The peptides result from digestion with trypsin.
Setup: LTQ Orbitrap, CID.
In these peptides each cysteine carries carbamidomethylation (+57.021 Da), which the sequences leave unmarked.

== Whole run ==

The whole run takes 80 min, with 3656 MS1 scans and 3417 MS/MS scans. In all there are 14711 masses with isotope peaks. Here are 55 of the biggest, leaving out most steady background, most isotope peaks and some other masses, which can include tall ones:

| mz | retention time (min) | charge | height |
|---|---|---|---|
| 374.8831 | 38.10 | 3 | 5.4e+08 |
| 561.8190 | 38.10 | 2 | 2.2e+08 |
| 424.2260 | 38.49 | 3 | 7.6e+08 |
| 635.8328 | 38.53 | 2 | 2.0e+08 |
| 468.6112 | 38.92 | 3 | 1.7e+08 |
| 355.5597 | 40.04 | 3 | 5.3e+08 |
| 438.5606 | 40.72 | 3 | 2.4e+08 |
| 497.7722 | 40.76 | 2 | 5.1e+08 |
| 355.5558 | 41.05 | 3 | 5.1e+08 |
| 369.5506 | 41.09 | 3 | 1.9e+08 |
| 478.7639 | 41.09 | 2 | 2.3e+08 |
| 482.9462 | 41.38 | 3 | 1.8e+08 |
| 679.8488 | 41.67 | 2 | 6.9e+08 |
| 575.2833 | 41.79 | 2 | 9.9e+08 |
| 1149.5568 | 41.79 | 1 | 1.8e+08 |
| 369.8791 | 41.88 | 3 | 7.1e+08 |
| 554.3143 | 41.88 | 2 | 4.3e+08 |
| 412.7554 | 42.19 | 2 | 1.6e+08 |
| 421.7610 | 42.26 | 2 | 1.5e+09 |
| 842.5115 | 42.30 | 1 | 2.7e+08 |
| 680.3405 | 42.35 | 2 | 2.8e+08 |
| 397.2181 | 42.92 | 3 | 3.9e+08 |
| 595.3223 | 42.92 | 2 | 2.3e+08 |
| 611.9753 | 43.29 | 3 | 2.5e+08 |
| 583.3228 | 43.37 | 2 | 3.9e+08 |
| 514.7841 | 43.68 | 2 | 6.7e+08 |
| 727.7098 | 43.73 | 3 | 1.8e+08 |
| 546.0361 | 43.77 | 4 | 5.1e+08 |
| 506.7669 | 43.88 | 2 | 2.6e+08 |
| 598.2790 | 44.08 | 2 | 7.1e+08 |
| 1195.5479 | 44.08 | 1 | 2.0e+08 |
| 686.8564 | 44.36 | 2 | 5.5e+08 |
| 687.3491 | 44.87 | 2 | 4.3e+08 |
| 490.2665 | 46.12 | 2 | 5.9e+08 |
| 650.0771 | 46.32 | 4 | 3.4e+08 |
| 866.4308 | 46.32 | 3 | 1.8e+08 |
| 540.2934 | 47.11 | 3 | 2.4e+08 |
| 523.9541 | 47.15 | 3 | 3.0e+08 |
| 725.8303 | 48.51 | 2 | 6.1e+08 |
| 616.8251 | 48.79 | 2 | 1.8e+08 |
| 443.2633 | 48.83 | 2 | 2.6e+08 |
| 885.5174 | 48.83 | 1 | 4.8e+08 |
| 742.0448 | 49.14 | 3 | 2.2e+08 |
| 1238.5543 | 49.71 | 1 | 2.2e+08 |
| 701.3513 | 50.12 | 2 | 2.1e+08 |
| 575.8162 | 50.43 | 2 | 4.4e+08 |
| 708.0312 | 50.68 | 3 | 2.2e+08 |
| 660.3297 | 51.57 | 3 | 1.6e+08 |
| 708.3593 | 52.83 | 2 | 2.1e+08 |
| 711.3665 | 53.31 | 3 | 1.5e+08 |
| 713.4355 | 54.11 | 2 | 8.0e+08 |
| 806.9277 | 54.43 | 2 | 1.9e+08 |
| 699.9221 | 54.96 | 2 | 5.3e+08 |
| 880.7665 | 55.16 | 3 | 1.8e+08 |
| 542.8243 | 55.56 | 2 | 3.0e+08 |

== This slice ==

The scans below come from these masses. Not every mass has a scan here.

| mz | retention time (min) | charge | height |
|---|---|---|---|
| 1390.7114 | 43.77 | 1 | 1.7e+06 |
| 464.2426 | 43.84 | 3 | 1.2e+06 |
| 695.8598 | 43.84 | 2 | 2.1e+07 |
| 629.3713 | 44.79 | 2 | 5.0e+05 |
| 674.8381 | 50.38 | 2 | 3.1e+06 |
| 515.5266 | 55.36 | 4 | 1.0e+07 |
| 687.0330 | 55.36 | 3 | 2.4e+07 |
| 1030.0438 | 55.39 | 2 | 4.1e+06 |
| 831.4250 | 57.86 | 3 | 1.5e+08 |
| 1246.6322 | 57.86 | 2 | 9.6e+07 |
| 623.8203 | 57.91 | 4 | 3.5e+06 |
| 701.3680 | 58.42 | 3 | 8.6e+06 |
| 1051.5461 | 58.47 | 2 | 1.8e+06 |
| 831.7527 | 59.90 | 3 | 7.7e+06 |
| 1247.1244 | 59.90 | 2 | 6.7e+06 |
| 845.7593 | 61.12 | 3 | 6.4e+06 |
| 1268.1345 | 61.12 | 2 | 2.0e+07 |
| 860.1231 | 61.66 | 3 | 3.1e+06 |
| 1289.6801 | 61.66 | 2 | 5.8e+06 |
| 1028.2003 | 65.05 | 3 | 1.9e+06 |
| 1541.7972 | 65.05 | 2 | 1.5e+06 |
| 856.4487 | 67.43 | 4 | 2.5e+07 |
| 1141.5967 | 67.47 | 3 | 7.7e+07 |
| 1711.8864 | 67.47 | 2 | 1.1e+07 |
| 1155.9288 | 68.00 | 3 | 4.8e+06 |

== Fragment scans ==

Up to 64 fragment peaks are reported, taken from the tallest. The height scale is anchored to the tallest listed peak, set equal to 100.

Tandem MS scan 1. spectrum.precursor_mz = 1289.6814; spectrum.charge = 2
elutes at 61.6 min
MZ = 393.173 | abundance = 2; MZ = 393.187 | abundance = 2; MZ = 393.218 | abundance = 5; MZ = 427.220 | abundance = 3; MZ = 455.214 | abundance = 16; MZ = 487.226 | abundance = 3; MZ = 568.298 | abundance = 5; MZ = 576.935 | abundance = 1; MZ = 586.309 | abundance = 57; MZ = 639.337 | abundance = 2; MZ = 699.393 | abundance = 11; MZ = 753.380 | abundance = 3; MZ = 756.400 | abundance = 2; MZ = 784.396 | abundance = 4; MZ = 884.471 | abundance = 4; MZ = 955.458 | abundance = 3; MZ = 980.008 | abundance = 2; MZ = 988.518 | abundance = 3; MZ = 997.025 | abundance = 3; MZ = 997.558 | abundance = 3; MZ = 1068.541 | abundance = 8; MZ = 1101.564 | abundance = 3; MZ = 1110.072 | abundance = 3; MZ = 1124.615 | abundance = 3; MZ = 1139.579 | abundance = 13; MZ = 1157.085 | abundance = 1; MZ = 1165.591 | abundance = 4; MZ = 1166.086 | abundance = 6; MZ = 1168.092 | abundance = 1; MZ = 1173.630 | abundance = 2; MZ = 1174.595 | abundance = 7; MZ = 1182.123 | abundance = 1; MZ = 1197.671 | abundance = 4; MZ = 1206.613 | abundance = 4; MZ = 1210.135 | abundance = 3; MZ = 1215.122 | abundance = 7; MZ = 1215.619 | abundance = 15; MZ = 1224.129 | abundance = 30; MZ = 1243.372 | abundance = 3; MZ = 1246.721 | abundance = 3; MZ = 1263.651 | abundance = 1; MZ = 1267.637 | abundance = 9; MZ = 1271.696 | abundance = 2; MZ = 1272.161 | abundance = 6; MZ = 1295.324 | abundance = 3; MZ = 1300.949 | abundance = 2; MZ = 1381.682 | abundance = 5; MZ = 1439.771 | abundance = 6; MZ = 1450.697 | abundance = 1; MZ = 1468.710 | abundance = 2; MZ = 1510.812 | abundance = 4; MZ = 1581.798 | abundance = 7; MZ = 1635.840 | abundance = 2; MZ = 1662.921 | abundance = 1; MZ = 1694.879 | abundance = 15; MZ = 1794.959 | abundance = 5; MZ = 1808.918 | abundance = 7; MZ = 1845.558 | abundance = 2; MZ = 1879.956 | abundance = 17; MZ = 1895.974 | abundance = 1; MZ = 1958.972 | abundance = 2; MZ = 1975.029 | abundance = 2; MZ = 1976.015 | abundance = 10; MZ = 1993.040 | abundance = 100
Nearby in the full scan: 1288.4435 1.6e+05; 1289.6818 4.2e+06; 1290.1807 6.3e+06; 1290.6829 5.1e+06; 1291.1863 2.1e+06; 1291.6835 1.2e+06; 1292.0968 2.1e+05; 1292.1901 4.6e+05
Suggested sequence: TNDRPSIGNLAGANSLLNALPEEVI 0.99
Fragment annotation: 586.309 is y5; 699.393 is y6 +L; 884.471 is y8 +NA; 997.558 is y9 +L; 1197.671 is y11 +SL; 1439.771 is y14 +GAN; 1510.812 is y15 +A; 1794.959 is y18 +GNL; 1124.615 is y22++; 1182.123 is y23++ +D; 487.226 is b4; 784.396 is b7 +PSI; 955.458 is b9 +GN; 1068.541 is b10 +L; 1139.579 is b11 +A; 1267.637 is b13 +GA; 1381.682 is b14 +N; 1468.710 is b15 +S; 1581.798 is b16 +L; 1694.879 is b17 +L; 1808.918 is b18 +N; 1879.956 is b19 +A; 1993.040 is b20 +L; 997.025 is b20++; 1110.072 is b22++ +PE; 1174.595 is b23++ +E; 1224.129 is b24++ +V; 568.298 is y5-H2O; 1450.697 is b15-H2O; 1975.029 is b20-H2O; 1976.015 is b20-NH3; 988.518 is b20-NH3++; 1101.564 is b22-NH3++; 1165.591 is b23-H2O++; 1166.086 is b23-NH3++; 1215.122 is b24-H2O++; 1215.619 is b24-NH3++; 756.400 is a7; 455.214 is int. PEEV

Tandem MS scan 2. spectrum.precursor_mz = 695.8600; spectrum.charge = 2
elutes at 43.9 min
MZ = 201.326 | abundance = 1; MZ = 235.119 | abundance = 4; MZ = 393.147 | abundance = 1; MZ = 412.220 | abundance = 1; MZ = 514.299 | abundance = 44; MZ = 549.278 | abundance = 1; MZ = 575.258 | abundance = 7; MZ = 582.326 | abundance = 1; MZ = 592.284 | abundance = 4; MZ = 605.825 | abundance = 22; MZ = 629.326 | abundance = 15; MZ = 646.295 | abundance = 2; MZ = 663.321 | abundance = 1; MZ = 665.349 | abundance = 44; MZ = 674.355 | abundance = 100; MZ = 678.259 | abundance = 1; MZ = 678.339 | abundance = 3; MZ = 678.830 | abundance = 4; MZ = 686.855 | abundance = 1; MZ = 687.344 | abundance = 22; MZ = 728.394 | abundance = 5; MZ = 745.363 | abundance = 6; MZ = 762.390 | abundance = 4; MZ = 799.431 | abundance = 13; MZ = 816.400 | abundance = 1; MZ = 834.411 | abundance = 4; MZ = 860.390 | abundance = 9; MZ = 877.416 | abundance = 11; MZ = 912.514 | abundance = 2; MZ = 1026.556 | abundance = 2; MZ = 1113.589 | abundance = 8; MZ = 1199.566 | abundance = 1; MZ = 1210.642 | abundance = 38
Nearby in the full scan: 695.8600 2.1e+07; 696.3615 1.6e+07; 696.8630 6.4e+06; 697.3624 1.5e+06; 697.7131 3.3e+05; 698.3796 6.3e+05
Suggested sequence: [Carbamyl]-HPSNIAVDPIER 0.85; else something else 0.15
Fragment annotation: 514.299 is y4; 629.326 is y5 +D; 728.394 is y6 +V; 799.431 is y7 +A; 912.514 is y8 +I; 1026.556 is y9 +N; 1113.589 is y10 +S; 1210.642 is y11 +P; 605.825 is y11++; 592.284 is b5; 663.321 is b6 +A; 762.390 is b7 +V; 877.416 is b8 +D; 575.258 is b5-NH3; 646.295 is b6-NH3; 745.363 is b7-NH3; 860.390 is b8-NH3; 1199.566 is b11-NH3; 686.855 is precursor-H2O++; 687.344 is precursor-NH3++; 412.220 is int. PSNI; 582.326 is int. PSNIAV

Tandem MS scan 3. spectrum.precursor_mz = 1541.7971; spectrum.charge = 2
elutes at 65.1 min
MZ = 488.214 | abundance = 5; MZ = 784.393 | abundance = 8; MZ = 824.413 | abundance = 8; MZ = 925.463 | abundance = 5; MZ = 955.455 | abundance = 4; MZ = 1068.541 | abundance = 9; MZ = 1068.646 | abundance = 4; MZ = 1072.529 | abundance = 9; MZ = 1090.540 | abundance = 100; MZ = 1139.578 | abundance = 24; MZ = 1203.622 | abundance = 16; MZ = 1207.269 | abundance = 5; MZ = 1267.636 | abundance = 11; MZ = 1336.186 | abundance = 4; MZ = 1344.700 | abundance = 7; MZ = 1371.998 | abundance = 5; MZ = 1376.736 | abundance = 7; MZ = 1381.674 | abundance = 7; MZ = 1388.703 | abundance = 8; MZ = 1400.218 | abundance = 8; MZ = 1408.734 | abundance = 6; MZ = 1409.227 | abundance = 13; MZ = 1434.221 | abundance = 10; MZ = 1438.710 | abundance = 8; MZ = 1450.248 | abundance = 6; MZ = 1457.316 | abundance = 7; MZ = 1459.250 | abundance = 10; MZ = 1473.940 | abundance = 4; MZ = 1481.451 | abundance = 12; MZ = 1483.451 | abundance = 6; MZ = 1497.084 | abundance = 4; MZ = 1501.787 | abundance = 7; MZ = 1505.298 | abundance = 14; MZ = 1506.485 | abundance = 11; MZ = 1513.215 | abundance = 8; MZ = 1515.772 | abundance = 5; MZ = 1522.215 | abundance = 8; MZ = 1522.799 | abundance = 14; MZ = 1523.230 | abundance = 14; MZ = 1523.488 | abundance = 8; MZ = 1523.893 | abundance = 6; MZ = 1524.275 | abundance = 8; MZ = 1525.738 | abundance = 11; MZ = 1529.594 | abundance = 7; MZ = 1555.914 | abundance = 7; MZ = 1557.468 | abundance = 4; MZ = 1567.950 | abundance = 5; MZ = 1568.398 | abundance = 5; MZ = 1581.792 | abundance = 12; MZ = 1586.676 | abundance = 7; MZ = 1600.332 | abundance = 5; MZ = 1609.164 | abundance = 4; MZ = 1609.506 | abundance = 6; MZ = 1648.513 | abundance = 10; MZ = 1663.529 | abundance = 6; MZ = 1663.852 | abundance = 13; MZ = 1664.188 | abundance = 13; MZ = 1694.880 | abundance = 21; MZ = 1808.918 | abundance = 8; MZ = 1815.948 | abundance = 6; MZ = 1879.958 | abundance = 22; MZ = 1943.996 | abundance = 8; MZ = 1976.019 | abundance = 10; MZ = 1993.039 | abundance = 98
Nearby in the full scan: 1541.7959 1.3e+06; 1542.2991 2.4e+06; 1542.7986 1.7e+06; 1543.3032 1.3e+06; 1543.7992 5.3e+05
Against scan 1, this peptide measures about 504.23 Da heavier. Shared peaks include scan 1's b11, b13, b14, b16, b17, b18, b19 and b20. Shifted by that mass: scan 1's y5 to 1090.540 (y9 here), y6 to 1203.622 (y10 here), y8 to 1388.703 (y12 here), y9 to 1501.787 (y13 here), y14 to 1943.996 (y18 here).
Suggested sequence: TNDRPSIGNLAGANSLLNALPEEVIQQTF 0.99
Fragment annotation: 1090.540 is y9; 1203.622 is y10 +L; 1388.703 is y12 +NA; 1501.787 is y13 +L; 1815.948 is y16 +NSL; 1943.996 is y18 +GA; 1376.736 is y26++; 784.393 is b7; 955.455 is b9 +GN; 1068.541 is b10 +L; 1139.578 is b11 +A; 1267.636 is b13 +GA; 1381.674 is b14 +N; 1581.792 is b16 +SL; 1694.880 is b17 +L; 1808.918 is b18 +N; 1879.958 is b19 +A; 1993.039 is b20 +L; 1344.700 is b26++; 1408.734 is b27++ +Q; 1459.250 is b28++ +T; 1072.529 is y9-H2O; 1976.019 is b20-NH3; 1336.186 is b26-NH3++; 1400.218 is b27-NH3++; 1450.248 is b28-H2O++; 1409.227 is b27++ 13C

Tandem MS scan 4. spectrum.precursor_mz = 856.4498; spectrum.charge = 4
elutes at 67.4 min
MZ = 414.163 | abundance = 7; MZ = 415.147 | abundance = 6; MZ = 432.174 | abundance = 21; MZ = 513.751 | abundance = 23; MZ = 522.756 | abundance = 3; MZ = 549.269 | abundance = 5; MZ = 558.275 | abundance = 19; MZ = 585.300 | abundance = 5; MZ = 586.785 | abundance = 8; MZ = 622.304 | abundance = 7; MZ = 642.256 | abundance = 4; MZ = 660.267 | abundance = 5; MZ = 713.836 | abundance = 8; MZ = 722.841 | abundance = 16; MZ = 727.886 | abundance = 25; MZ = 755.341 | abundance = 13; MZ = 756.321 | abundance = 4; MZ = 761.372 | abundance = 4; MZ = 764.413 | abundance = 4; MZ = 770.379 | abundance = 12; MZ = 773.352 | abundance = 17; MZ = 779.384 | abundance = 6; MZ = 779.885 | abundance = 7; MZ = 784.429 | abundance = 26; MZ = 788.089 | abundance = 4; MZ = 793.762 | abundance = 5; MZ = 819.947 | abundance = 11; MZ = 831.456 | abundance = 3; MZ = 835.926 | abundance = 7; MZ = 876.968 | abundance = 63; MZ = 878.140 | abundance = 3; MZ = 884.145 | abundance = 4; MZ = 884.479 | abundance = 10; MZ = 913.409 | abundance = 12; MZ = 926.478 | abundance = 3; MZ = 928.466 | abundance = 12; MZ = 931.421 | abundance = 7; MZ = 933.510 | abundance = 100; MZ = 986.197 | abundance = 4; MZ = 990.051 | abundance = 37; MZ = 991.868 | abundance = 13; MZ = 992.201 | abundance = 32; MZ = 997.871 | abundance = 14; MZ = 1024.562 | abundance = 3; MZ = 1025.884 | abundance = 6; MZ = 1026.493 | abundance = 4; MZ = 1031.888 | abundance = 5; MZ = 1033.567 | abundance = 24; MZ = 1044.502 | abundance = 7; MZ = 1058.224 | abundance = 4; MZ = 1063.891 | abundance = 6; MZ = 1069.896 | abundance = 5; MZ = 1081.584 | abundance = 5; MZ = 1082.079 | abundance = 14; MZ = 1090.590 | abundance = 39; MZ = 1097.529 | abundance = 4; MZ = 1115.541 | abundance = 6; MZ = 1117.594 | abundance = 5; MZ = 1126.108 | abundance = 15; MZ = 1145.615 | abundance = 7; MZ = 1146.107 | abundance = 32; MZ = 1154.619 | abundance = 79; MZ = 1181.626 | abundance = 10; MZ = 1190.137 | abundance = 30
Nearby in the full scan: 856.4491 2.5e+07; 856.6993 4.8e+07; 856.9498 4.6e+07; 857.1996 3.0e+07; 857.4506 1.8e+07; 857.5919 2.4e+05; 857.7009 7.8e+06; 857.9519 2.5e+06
Suggested sequence: TNDTPMIGTLAGANSLLNALPEEVIQHTFNLK 0.99
Fragment annotation: 727.886 is y12++; 784.429 is y13++ +L; 819.947 is y14++ +A; 876.968 is y15++ +N; 933.510 is y16++ +L; 990.051 is y17++ +L; 1033.567 is y18++ +S; 1090.590 is y19++ +N; 1126.108 is y20++ +A; 1154.619 is y21++ +G; 1190.137 is y22++ +A; 793.762 is y22+++; 831.456 is y23+++ +L; 884.145 is y25+++ +GT; 997.871 is y28+++ +PMI; 1069.896 is y30+++ +DT; 432.174 is b4; 660.267 is b6 +PM; 773.352 is b7 +I; 931.421 is b9 +GT; 1044.502 is b10 +L; 1115.541 is b11 +A; 1024.562 is y18-H2O++; 1081.584 is y19-H2O++; 1082.079 is y19-NH3++; 1117.594 is y20-NH3++; 1145.615 is y21-H2O++; 1146.107 is y21-NH3++; 1181.626 is y22-NH3++; 414.163 is b4-H2O; 415.147 is b4-NH3; 642.256 is b6-H2O; 755.341 is b7-H2O; 756.321 is b7-NH3; 913.409 is b9-H2O; 1026.493 is b10-H2O; 1097.529 is b11-H2O; 884.479 is y25+++ 13C

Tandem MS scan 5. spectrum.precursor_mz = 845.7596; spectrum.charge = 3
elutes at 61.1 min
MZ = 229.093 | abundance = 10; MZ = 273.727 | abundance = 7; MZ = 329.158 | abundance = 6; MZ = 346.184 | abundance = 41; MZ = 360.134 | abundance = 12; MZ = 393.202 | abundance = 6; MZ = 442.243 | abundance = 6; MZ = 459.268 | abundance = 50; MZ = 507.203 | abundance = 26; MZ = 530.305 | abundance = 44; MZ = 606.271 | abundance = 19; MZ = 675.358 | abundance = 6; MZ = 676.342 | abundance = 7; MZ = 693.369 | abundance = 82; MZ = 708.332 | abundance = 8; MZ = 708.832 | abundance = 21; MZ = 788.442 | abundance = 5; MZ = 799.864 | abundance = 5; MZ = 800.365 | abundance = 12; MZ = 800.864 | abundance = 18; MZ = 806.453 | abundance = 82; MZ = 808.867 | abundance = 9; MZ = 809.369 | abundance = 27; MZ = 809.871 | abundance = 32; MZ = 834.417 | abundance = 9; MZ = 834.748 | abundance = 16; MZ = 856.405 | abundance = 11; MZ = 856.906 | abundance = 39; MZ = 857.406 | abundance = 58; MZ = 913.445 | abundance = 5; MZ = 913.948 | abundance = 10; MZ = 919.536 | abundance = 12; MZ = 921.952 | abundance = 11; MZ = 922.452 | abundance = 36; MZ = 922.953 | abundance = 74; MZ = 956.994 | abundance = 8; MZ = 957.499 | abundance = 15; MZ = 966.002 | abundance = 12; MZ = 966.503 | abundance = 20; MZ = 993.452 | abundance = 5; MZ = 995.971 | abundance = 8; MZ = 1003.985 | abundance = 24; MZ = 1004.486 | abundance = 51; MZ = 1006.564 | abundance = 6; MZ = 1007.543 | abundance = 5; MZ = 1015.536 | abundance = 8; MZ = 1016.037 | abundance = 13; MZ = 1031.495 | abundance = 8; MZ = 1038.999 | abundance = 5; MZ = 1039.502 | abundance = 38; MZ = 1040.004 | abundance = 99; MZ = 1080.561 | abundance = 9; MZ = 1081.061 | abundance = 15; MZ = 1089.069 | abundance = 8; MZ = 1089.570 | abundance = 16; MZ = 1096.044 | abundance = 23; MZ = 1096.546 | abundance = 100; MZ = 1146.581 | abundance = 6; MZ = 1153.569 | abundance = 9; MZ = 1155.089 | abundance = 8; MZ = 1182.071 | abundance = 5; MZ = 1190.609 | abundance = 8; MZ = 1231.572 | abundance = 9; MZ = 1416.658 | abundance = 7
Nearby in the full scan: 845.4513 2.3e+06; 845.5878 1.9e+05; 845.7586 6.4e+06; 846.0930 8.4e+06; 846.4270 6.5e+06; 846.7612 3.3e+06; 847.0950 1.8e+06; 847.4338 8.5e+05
Suggested sequence: [Carbamyl]-NAMFVPHYNLNANSIIYALNGR 0.90
Fragment annotation: 346.184 is y3 +NGR; 459.268 is y4 +L; 530.305 is y5 +A; 693.369 is y6 +Y; 806.453 is y7 +I; 919.536 is y8 +I; 1006.564 is y9 +S; 229.093 is b2 +[Carbamyl]-NA; 360.134 is b3 +M; 507.203 is b4 +F; 606.271 is b5 +V; 708.332 is b12++; 808.867 is b14++ +NS; 921.952 is b16++ +II; 1038.999 is b18++ +YA; 329.158 is y3-NH3; 442.243 is y4-NH3; 676.342 is y6-NH3; 956.994 is y17-NH3++; 799.864 is b14-H2O++; 856.405 is b15-H2O++; 913.445 is b16-NH3++; 913.948 is b16-NH3++ 13C; 957.499 is y17-NH3++ 13C

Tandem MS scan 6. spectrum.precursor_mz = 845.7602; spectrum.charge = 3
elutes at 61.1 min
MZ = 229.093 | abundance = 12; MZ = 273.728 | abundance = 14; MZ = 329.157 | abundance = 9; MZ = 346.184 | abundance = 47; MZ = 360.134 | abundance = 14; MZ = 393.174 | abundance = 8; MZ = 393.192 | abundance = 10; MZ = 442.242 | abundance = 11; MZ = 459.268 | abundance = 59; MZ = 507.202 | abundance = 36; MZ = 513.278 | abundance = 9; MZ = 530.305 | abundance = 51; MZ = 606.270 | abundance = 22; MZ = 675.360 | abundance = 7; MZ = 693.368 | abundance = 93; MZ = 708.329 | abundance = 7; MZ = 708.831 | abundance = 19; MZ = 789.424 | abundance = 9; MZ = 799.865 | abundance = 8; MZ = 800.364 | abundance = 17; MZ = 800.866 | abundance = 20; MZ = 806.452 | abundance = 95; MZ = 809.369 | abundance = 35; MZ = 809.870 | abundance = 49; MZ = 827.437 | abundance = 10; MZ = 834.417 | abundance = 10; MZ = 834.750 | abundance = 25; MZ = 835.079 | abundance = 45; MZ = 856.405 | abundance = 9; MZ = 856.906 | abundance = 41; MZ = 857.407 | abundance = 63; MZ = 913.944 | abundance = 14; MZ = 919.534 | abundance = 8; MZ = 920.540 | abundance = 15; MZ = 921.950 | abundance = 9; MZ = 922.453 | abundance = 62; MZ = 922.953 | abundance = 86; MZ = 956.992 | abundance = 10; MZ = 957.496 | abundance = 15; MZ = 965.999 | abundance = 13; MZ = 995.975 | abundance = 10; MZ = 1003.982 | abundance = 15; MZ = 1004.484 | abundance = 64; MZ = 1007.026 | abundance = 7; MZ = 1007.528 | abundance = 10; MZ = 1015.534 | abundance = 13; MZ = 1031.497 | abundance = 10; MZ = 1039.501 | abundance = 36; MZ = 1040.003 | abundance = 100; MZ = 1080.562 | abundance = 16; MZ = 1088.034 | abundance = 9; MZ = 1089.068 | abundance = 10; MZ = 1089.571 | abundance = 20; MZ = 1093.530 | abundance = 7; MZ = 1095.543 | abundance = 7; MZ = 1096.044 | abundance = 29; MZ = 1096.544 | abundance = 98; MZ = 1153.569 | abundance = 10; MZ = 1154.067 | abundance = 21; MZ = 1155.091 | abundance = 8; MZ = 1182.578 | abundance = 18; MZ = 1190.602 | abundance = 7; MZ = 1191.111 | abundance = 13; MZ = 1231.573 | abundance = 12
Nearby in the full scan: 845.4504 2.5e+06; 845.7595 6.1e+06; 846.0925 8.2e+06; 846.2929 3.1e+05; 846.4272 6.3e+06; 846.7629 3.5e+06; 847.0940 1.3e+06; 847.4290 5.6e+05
Same precursor as scan 5 and at about the same time. Shared peaks include that scan's b12++, b16++, y3, y4, y5, y6, y7 and y8.
Suggested sequence: [Carbamyl]-NAMFVPHYNLNANSIIYALNGR 0.90
Fragment annotation: 346.184 is y3 +NGR; 459.268 is y4 +L; 530.305 is y5 +A; 693.368 is y6 +Y; 806.452 is y7 +I; 919.534 is y8 +I; 229.093 is b2 +[Carbamyl]-NA; 360.134 is b3 +M; 507.202 is b4 +F; 606.270 is b5 +V; 708.329 is b12++; 921.950 is b16++; 1095.543 is b19++ +YAL; 329.157 is y3-NH3; 442.242 is y4-NH3; 513.278 is y5-NH3; 789.424 is y7-NH3; 956.992 is y17-NH3++; 799.865 is b14-H2O++; 856.405 is b15-H2O++; 957.496 is y17-NH3++ 13C

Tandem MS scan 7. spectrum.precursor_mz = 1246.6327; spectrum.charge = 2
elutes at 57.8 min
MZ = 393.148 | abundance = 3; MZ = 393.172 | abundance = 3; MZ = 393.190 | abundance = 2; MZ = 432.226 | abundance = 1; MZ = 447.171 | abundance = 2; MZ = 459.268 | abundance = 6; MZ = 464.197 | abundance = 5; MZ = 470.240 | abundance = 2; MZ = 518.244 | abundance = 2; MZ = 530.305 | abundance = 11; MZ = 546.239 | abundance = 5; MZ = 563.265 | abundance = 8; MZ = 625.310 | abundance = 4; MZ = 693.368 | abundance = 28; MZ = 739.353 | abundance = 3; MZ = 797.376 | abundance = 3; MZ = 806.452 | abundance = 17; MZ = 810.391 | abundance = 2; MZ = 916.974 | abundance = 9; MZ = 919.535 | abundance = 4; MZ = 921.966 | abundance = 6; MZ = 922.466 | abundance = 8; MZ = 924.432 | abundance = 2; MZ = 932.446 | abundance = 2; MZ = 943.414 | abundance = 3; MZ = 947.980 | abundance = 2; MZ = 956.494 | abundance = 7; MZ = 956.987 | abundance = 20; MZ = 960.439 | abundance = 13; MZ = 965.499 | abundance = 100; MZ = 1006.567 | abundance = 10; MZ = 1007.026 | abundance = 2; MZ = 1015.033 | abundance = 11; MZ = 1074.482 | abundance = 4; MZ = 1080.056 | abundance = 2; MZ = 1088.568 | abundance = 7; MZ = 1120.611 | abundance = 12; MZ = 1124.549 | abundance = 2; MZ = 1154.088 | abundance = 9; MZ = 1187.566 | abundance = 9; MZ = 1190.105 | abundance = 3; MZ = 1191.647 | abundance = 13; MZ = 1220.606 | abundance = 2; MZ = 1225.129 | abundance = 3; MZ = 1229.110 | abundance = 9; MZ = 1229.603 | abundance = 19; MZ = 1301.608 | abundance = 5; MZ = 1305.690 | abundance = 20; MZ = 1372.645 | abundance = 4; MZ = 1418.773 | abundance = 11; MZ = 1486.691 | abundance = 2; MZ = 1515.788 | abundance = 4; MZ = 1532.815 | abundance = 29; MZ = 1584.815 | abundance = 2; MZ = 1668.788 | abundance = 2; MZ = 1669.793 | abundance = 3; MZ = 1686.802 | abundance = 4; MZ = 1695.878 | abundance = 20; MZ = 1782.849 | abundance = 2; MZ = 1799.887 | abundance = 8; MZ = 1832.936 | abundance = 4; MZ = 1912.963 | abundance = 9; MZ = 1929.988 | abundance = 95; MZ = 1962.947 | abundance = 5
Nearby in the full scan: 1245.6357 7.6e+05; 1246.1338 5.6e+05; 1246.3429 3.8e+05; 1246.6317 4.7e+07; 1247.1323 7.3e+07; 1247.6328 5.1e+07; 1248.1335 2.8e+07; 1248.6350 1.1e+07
Compared with scan 5, the neutral mass is about 43.01 Da lighter. Shared peaks include scan 5's y4, y5, y6, y7, y8 and y9. Moved by the same mass: scan 5's b4 to 464.197, b5 to 563.265.
Suggested sequence: NAMFVPHYNLNANSIIYALNGR 0.99
Fragment annotation: 459.268 is y4; 530.305 is y5 +A; 693.368 is y6 +Y; 806.452 is y7 +I; 919.535 is y8 +I; 1006.567 is y9 +S; 1120.611 is y10 +N; 1191.647 is y11 +A; 1305.690 is y12 +N; 1418.773 is y13 +L; 1532.815 is y14 +N; 1695.878 is y15 +Y; 1832.936 is y16 +H; 916.974 is y16++; 1929.988 is y17 +P; 965.499 is y17++; 1015.033 is y18++ +V; 1088.568 is y19++ +F; 1154.088 is y20++ +M; 464.197 is b4; 563.265 is b5 +V; 797.376 is b7 +PH; 960.439 is b8 +Y; 1074.482 is b9 +N; 1187.566 is b10 +L; 1301.608 is b11 +N; 1372.645 is b12 +A; 1486.691 is b13 +N; 1686.802 is b15 +SI; 1799.887 is b16 +I; 1962.947 is b17 +Y; 1515.788 is y14-NH3; 1912.963 is y17-NH3; 956.494 is y17-H2O++; 956.987 is y17-NH3++; 1080.056 is y19-NH3++; 447.171 is b4-NH3; 546.239 is b5-NH3; 943.414 is b8-NH3; 1668.788 is b15-H2O; 1782.849 is b16-NH3; 932.446 is a8; 625.310 is int. PHYNL; 739.353 is int. PHYNLN; 1669.793 is b15-H2O 13C

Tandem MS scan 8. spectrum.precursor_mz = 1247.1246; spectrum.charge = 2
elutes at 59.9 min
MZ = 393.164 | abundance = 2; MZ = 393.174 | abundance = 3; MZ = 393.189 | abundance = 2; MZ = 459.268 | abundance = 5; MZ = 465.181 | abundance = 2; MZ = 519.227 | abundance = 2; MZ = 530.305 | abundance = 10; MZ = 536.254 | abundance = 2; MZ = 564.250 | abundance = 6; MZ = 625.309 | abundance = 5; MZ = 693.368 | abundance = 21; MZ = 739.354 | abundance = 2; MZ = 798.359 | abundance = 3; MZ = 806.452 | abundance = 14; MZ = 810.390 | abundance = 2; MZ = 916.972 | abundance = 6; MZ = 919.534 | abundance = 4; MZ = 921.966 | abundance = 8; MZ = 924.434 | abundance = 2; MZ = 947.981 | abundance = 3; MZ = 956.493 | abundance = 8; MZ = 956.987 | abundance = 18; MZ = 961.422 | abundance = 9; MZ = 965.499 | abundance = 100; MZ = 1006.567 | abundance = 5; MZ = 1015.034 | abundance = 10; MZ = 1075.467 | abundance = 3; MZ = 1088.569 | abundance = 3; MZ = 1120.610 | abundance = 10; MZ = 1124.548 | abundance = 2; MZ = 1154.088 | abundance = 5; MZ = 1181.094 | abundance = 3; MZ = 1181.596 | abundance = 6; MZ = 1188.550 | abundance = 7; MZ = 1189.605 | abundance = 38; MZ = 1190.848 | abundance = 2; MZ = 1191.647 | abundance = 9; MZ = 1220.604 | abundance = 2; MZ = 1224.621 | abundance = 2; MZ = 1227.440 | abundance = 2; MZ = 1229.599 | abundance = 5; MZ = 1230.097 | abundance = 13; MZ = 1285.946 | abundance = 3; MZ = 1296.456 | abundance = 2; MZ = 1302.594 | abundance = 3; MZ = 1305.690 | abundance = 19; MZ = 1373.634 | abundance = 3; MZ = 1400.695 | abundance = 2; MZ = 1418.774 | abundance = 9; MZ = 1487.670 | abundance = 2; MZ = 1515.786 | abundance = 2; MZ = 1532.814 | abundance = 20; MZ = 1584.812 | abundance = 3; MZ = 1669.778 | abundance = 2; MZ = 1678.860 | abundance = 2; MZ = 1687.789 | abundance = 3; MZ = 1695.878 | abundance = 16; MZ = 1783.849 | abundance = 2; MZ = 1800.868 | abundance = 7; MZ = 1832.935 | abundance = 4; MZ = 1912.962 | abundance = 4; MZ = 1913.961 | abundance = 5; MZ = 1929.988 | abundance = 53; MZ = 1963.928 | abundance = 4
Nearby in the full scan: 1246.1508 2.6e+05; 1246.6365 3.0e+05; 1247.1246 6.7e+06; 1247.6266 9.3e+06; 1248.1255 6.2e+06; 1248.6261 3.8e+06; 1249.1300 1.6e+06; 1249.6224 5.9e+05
Compared with scan 7, this peptide measures about 0.98 Da heavier. Shared peaks include that scan's y15, y16, y16++, y17, y17++, y18++, y19++ and y20++. Shifted by that mass: scan 7's b4 to 465.181, b5 to 564.250, b7 to 798.359, b8 to 961.422, b9 to 1075.467.
Suggested sequence: N[Deamidated]AMFVPHYNLNANSIIYALNGR 0.99
Fragment annotation: 459.268 is y4; 530.305 is y5 +A; 693.368 is y6 +Y; 806.452 is y7 +I; 919.534 is y8 +I; 1006.567 is y9 +S; 1120.610 is y10 +N; 1191.647 is y11 +A; 1305.690 is y12 +N; 1418.774 is y13 +L; 1532.814 is y14 +N; 1695.878 is y15 +Y; 1832.935 is y16 +H; 916.972 is y16++; 1929.988 is y17 +P; 965.499 is y17++; 1015.034 is y18++ +V; 1088.569 is y19++ +F; 1154.088 is y20++ +M; 1189.605 is y21++ +A; 465.181 is b4; 564.250 is b5 +V; 798.359 is b7 +PH; 961.422 is b8 +Y; 1075.467 is b9 +N; 1188.550 is b10 +L; 1302.594 is b11 +N; 1373.634 is b12 +A; 1487.670 is b13 +N; 1687.789 is b15 +SI; 1800.868 is b16 +I; 1963.928 is b17 +Y; 1515.786 is y14-NH3; 1678.860 is y15-NH3; 1912.962 is y17-NH3; 956.493 is y17-H2O++; 956.987 is y17-NH3++; 1181.094 is y21-NH3++; 1669.778 is b15-H2O; 1783.849 is b16-NH3; 536.254 is a5; 625.309 is int. PHYNL; 739.354 is int. PHYNLN; 1181.596 is y21-NH3++ 13C; 1913.961 is y17-NH3 13C

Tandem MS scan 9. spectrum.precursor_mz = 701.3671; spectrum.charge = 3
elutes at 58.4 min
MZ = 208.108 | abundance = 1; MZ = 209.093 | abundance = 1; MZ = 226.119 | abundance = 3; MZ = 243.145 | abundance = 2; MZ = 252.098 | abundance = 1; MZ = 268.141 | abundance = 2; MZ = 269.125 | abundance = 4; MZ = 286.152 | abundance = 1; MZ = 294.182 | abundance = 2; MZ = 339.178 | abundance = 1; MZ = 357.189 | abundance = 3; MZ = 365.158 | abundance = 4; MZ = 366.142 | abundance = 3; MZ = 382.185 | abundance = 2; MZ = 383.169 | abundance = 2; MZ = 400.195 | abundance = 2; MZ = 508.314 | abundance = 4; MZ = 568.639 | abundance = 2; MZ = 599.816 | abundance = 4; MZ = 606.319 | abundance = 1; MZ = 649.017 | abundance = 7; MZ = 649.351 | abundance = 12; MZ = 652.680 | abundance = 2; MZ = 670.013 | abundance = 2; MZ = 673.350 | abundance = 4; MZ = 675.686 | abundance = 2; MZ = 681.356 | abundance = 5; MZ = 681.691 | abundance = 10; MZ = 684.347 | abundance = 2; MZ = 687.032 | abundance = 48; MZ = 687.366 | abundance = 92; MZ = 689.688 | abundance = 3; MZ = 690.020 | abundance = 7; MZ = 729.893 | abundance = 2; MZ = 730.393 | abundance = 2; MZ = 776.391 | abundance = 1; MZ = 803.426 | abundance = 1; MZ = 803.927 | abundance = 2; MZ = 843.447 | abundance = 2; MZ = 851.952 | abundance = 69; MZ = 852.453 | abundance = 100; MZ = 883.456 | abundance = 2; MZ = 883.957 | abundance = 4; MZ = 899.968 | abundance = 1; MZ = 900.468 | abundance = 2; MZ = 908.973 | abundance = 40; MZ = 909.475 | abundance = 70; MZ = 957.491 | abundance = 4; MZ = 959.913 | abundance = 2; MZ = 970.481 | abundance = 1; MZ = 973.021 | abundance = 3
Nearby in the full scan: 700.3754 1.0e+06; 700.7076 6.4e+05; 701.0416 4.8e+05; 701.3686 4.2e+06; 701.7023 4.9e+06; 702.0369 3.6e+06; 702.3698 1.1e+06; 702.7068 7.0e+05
Suggested sequence: [Carbamyl]-NKNPFLFGSNRFETLFK 0.85; else something else 0.15
Fragment annotation: 294.182 is y2 +FK; 508.314 is y4 +TL; 599.816 is y10++; 673.350 is y11++ +F; 729.893 is y12++ +L; 803.426 is y13++ +F; 851.952 is y14++ +P; 908.973 is y15++ +N; 606.319 is y15+++; 973.021 is y16++ +K; 649.017 is y16+++; 286.152 is b2 +[Carbamyl]-NK; 400.195 is b3 +N; 843.447 is y14-NH3++; 899.968 is y15-H2O++; 900.468 is y15-NH3++; 268.141 is b2-H2O; 269.125 is b2-NH3; 382.185 is b3-H2O; 383.169 is b3-NH3; 649.351 is y16+++ 13C; 730.393 is y12++ 13C; 803.927 is y13++ 13C; 852.453 is y14++ 13C; 909.475 is y15++ 13C

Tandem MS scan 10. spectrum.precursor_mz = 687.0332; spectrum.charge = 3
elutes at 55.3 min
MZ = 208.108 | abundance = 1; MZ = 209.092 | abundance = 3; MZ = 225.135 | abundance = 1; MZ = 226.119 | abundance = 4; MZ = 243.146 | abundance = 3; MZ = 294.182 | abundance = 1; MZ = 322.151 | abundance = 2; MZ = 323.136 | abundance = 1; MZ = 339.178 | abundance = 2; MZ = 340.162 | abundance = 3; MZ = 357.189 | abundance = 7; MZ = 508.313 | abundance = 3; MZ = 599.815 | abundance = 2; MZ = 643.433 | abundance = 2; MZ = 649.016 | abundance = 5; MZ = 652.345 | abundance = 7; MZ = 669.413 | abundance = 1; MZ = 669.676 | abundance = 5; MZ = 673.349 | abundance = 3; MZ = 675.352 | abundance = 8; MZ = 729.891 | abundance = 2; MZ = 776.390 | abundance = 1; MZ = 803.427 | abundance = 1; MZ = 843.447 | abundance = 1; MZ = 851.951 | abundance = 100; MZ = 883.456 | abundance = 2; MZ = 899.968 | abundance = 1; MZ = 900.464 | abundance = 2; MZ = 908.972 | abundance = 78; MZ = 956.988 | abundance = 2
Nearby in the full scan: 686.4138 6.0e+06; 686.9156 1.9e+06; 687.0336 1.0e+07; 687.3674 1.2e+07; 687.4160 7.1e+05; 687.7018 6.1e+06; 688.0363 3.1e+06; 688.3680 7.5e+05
Compared with scan 9, this peptide measures about 43.00 Da lighter. The peaks in common include that scan's y4, y10++, y11++, y12++, y13++, y14++, y15++ and y16+++. Moved by the same mass: that scan's b2 to 243.146, b3 to 357.189.
Suggested sequence: NKNPFLFGSNRFETLFK 0.99
Fragment annotation: 294.182 is y2 +FK; 508.313 is y4 +TL; 599.815 is y10++; 673.349 is y11++ +F; 729.891 is y12++ +L; 803.427 is y13++ +F; 851.951 is y14++ +P; 908.972 is y15++ +N; 649.016 is y16+++ +K; 243.146 is b2 +NK; 357.189 is b3 +N; 776.390 is b13++; 883.456 is b15++ +TL; 956.988 is b16++ +F; 899.968 is y15-H2O++; 225.135 is b2-H2O; 226.119 is b2-NH3; 339.178 is b3-H2O; 340.162 is b3-NH3; 843.447 is b7-H2O; 900.464 is y15-H2O++ 13C

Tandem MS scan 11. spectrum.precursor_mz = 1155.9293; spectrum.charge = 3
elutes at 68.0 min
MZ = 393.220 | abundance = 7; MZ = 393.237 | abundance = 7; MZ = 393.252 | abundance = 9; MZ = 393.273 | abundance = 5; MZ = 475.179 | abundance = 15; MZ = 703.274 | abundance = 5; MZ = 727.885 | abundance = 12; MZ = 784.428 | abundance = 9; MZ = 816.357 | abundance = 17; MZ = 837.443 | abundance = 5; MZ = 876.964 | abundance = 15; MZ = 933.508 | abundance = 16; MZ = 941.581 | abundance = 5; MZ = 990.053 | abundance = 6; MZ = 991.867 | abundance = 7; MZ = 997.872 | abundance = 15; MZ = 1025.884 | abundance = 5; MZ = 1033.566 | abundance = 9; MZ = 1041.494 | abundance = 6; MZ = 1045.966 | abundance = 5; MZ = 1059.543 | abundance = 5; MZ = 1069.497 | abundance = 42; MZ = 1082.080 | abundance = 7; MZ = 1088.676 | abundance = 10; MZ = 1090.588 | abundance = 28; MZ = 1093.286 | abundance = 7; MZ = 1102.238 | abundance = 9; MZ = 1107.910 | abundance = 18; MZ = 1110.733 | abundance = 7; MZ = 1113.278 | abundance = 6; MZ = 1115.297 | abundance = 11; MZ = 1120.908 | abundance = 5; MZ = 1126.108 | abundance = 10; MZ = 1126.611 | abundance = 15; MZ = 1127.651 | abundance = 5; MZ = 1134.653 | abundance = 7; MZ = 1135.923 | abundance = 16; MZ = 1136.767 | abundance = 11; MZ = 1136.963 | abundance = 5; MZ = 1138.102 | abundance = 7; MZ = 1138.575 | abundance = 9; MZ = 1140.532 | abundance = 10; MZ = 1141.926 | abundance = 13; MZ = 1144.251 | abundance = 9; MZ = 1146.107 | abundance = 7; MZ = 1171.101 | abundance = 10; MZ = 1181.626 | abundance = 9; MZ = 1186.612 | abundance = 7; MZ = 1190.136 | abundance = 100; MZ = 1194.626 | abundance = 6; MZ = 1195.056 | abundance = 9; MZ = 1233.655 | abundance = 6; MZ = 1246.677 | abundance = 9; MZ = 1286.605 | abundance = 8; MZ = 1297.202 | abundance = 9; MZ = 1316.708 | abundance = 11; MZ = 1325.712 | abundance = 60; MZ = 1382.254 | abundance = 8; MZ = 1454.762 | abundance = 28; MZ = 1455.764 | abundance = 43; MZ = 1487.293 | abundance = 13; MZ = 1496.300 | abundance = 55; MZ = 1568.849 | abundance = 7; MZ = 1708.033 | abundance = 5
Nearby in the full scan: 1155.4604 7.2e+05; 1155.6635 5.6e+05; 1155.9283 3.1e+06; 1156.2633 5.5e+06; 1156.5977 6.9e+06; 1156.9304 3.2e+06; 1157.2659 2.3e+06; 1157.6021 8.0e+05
Suggested sequence: [Carbamyl]-TNDTPMIGTLAGANSLLNALPEEVIQHTFNLK 0.30; else something else 0.70
Fragment annotation: 1454.762 is y12; 727.885 is y12++; 784.428 is y13++ +L; 876.964 is y15++ +NA; 933.508 is y16++ +L; 990.053 is y17++ +L; 1033.566 is y18++ +S; 1090.588 is y19++ +N; 1126.108 is y20++ +A; 1190.136 is y22++ +AG; 1246.677 is y23++ +L; 1297.202 is y24++ +T; 1325.712 is y25++ +G; 1382.254 is y26++ +I; 1496.300 is y28++ +PM; 1107.910 is y31+++ +NDT; 475.179 is b4; 703.274 is b6 +PM; 816.357 is b7 +I; 1286.605 is b13; 1082.080 is y19-NH3++; 1146.107 is y21-NH3++; 1181.626 is y22-NH3++; 1316.708 is y25-H2O++; 1487.293 is y28-H2O++; 1069.497 is b10-H2O; 1140.532 is b11-H2O; 1126.611 is y20++ 13C; 1455.764 is y12 13C

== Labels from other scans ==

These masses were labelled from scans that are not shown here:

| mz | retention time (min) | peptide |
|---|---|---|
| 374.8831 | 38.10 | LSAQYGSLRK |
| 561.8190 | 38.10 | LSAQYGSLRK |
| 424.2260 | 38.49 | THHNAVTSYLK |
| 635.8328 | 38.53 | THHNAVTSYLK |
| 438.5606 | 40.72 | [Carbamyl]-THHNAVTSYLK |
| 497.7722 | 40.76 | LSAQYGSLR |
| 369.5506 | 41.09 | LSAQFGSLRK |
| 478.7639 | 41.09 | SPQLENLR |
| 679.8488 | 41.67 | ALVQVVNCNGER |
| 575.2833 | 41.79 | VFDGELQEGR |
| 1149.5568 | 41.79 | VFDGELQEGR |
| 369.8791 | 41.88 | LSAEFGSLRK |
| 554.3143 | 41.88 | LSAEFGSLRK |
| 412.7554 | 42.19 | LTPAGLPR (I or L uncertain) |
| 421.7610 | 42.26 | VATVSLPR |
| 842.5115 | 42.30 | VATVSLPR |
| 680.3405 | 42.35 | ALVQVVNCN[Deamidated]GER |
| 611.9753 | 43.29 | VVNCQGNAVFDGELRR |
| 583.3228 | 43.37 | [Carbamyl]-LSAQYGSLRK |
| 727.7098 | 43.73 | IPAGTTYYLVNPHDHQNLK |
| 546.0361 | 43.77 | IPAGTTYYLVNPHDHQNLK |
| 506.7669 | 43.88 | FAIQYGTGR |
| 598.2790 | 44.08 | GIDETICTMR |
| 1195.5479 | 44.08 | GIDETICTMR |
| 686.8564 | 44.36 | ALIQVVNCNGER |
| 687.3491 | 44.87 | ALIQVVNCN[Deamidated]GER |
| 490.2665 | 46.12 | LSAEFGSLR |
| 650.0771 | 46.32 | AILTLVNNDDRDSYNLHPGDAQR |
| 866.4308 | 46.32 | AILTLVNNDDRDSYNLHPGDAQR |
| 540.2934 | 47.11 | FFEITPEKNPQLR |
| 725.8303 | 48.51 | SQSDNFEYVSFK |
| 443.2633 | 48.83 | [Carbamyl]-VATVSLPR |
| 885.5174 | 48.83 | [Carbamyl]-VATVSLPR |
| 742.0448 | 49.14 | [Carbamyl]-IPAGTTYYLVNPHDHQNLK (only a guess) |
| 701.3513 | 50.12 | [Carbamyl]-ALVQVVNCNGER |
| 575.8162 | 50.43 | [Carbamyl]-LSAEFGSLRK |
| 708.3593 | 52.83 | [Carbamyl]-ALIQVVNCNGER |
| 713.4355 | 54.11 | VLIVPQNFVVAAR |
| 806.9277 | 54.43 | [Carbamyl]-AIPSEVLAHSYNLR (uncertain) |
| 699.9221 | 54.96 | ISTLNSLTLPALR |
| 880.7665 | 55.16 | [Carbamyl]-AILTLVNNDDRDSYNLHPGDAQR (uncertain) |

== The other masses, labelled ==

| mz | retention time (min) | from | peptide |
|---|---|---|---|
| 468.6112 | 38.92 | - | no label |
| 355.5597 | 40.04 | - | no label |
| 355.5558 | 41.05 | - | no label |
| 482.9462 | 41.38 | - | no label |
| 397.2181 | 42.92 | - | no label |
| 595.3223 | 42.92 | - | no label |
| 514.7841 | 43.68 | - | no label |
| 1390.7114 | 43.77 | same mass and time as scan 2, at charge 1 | [Carbamyl]-HPSNIAVDPIER |
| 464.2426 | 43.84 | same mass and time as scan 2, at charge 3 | [Carbamyl]-HPSNIAVDPIER |
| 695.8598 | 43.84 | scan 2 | [Carbamyl]-HPSNIAVDPIER |
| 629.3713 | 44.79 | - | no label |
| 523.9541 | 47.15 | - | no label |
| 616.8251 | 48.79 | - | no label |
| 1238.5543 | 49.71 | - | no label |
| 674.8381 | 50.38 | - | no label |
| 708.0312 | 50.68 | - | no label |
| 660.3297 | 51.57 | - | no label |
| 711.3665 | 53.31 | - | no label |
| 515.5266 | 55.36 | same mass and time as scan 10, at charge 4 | NKNPFLFGSNRFETLFK |
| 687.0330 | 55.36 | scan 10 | NKNPFLFGSNRFETLFK |
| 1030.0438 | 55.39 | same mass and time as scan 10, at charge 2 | NKNPFLFGSNRFETLFK |
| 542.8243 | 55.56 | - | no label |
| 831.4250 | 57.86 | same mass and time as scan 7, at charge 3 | NAMFVPHYNLNANSIIYALNGR |
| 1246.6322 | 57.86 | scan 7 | NAMFVPHYNLNANSIIYALNGR |
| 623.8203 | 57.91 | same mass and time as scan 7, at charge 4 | NAMFVPHYNLNANSIIYALNGR |
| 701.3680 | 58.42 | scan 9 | [Carbamyl]-NKNPFLFGSNRFETLFK |
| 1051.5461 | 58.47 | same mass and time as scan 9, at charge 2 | [Carbamyl]-NKNPFLFGSNRFETLFK |
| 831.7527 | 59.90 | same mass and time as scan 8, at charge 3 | N[Deamidated]AMFVPHYNLNANSIIYALNGR |
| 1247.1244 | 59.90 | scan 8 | N[Deamidated]AMFVPHYNLNANSIIYALNGR |
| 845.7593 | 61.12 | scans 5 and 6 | [Carbamyl]-NAMFVPHYNLNANSIIYALNGR |
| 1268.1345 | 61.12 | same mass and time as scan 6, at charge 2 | [Carbamyl]-NAMFVPHYNLNANSIIYALNGR |
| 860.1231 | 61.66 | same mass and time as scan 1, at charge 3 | TNDRPSIGNLAGANSLLNALPEEVI |
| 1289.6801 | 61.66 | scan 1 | TNDRPSIGNLAGANSLLNALPEEVI |
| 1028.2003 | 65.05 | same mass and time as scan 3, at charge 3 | TNDRPSIGNLAGANSLLNALPEEVIQQTF |
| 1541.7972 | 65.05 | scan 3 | TNDRPSIGNLAGANSLLNALPEEVIQQTF |
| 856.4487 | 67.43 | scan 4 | TNDTPMIGTLAGANSLLNALPEEVIQHTFNLK |
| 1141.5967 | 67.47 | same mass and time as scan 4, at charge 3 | TNDTPMIGTLAGANSLLNALPEEVIQHTFNLK |
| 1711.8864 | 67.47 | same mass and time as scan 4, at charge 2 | TNDTPMIGTLAGANSLLNALPEEVIQHTFNLK |
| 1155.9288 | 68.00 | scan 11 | [Carbamyl]-TNDTPMIGTLAGANSLLNALPEEVIQHTFNLK (only a guess) |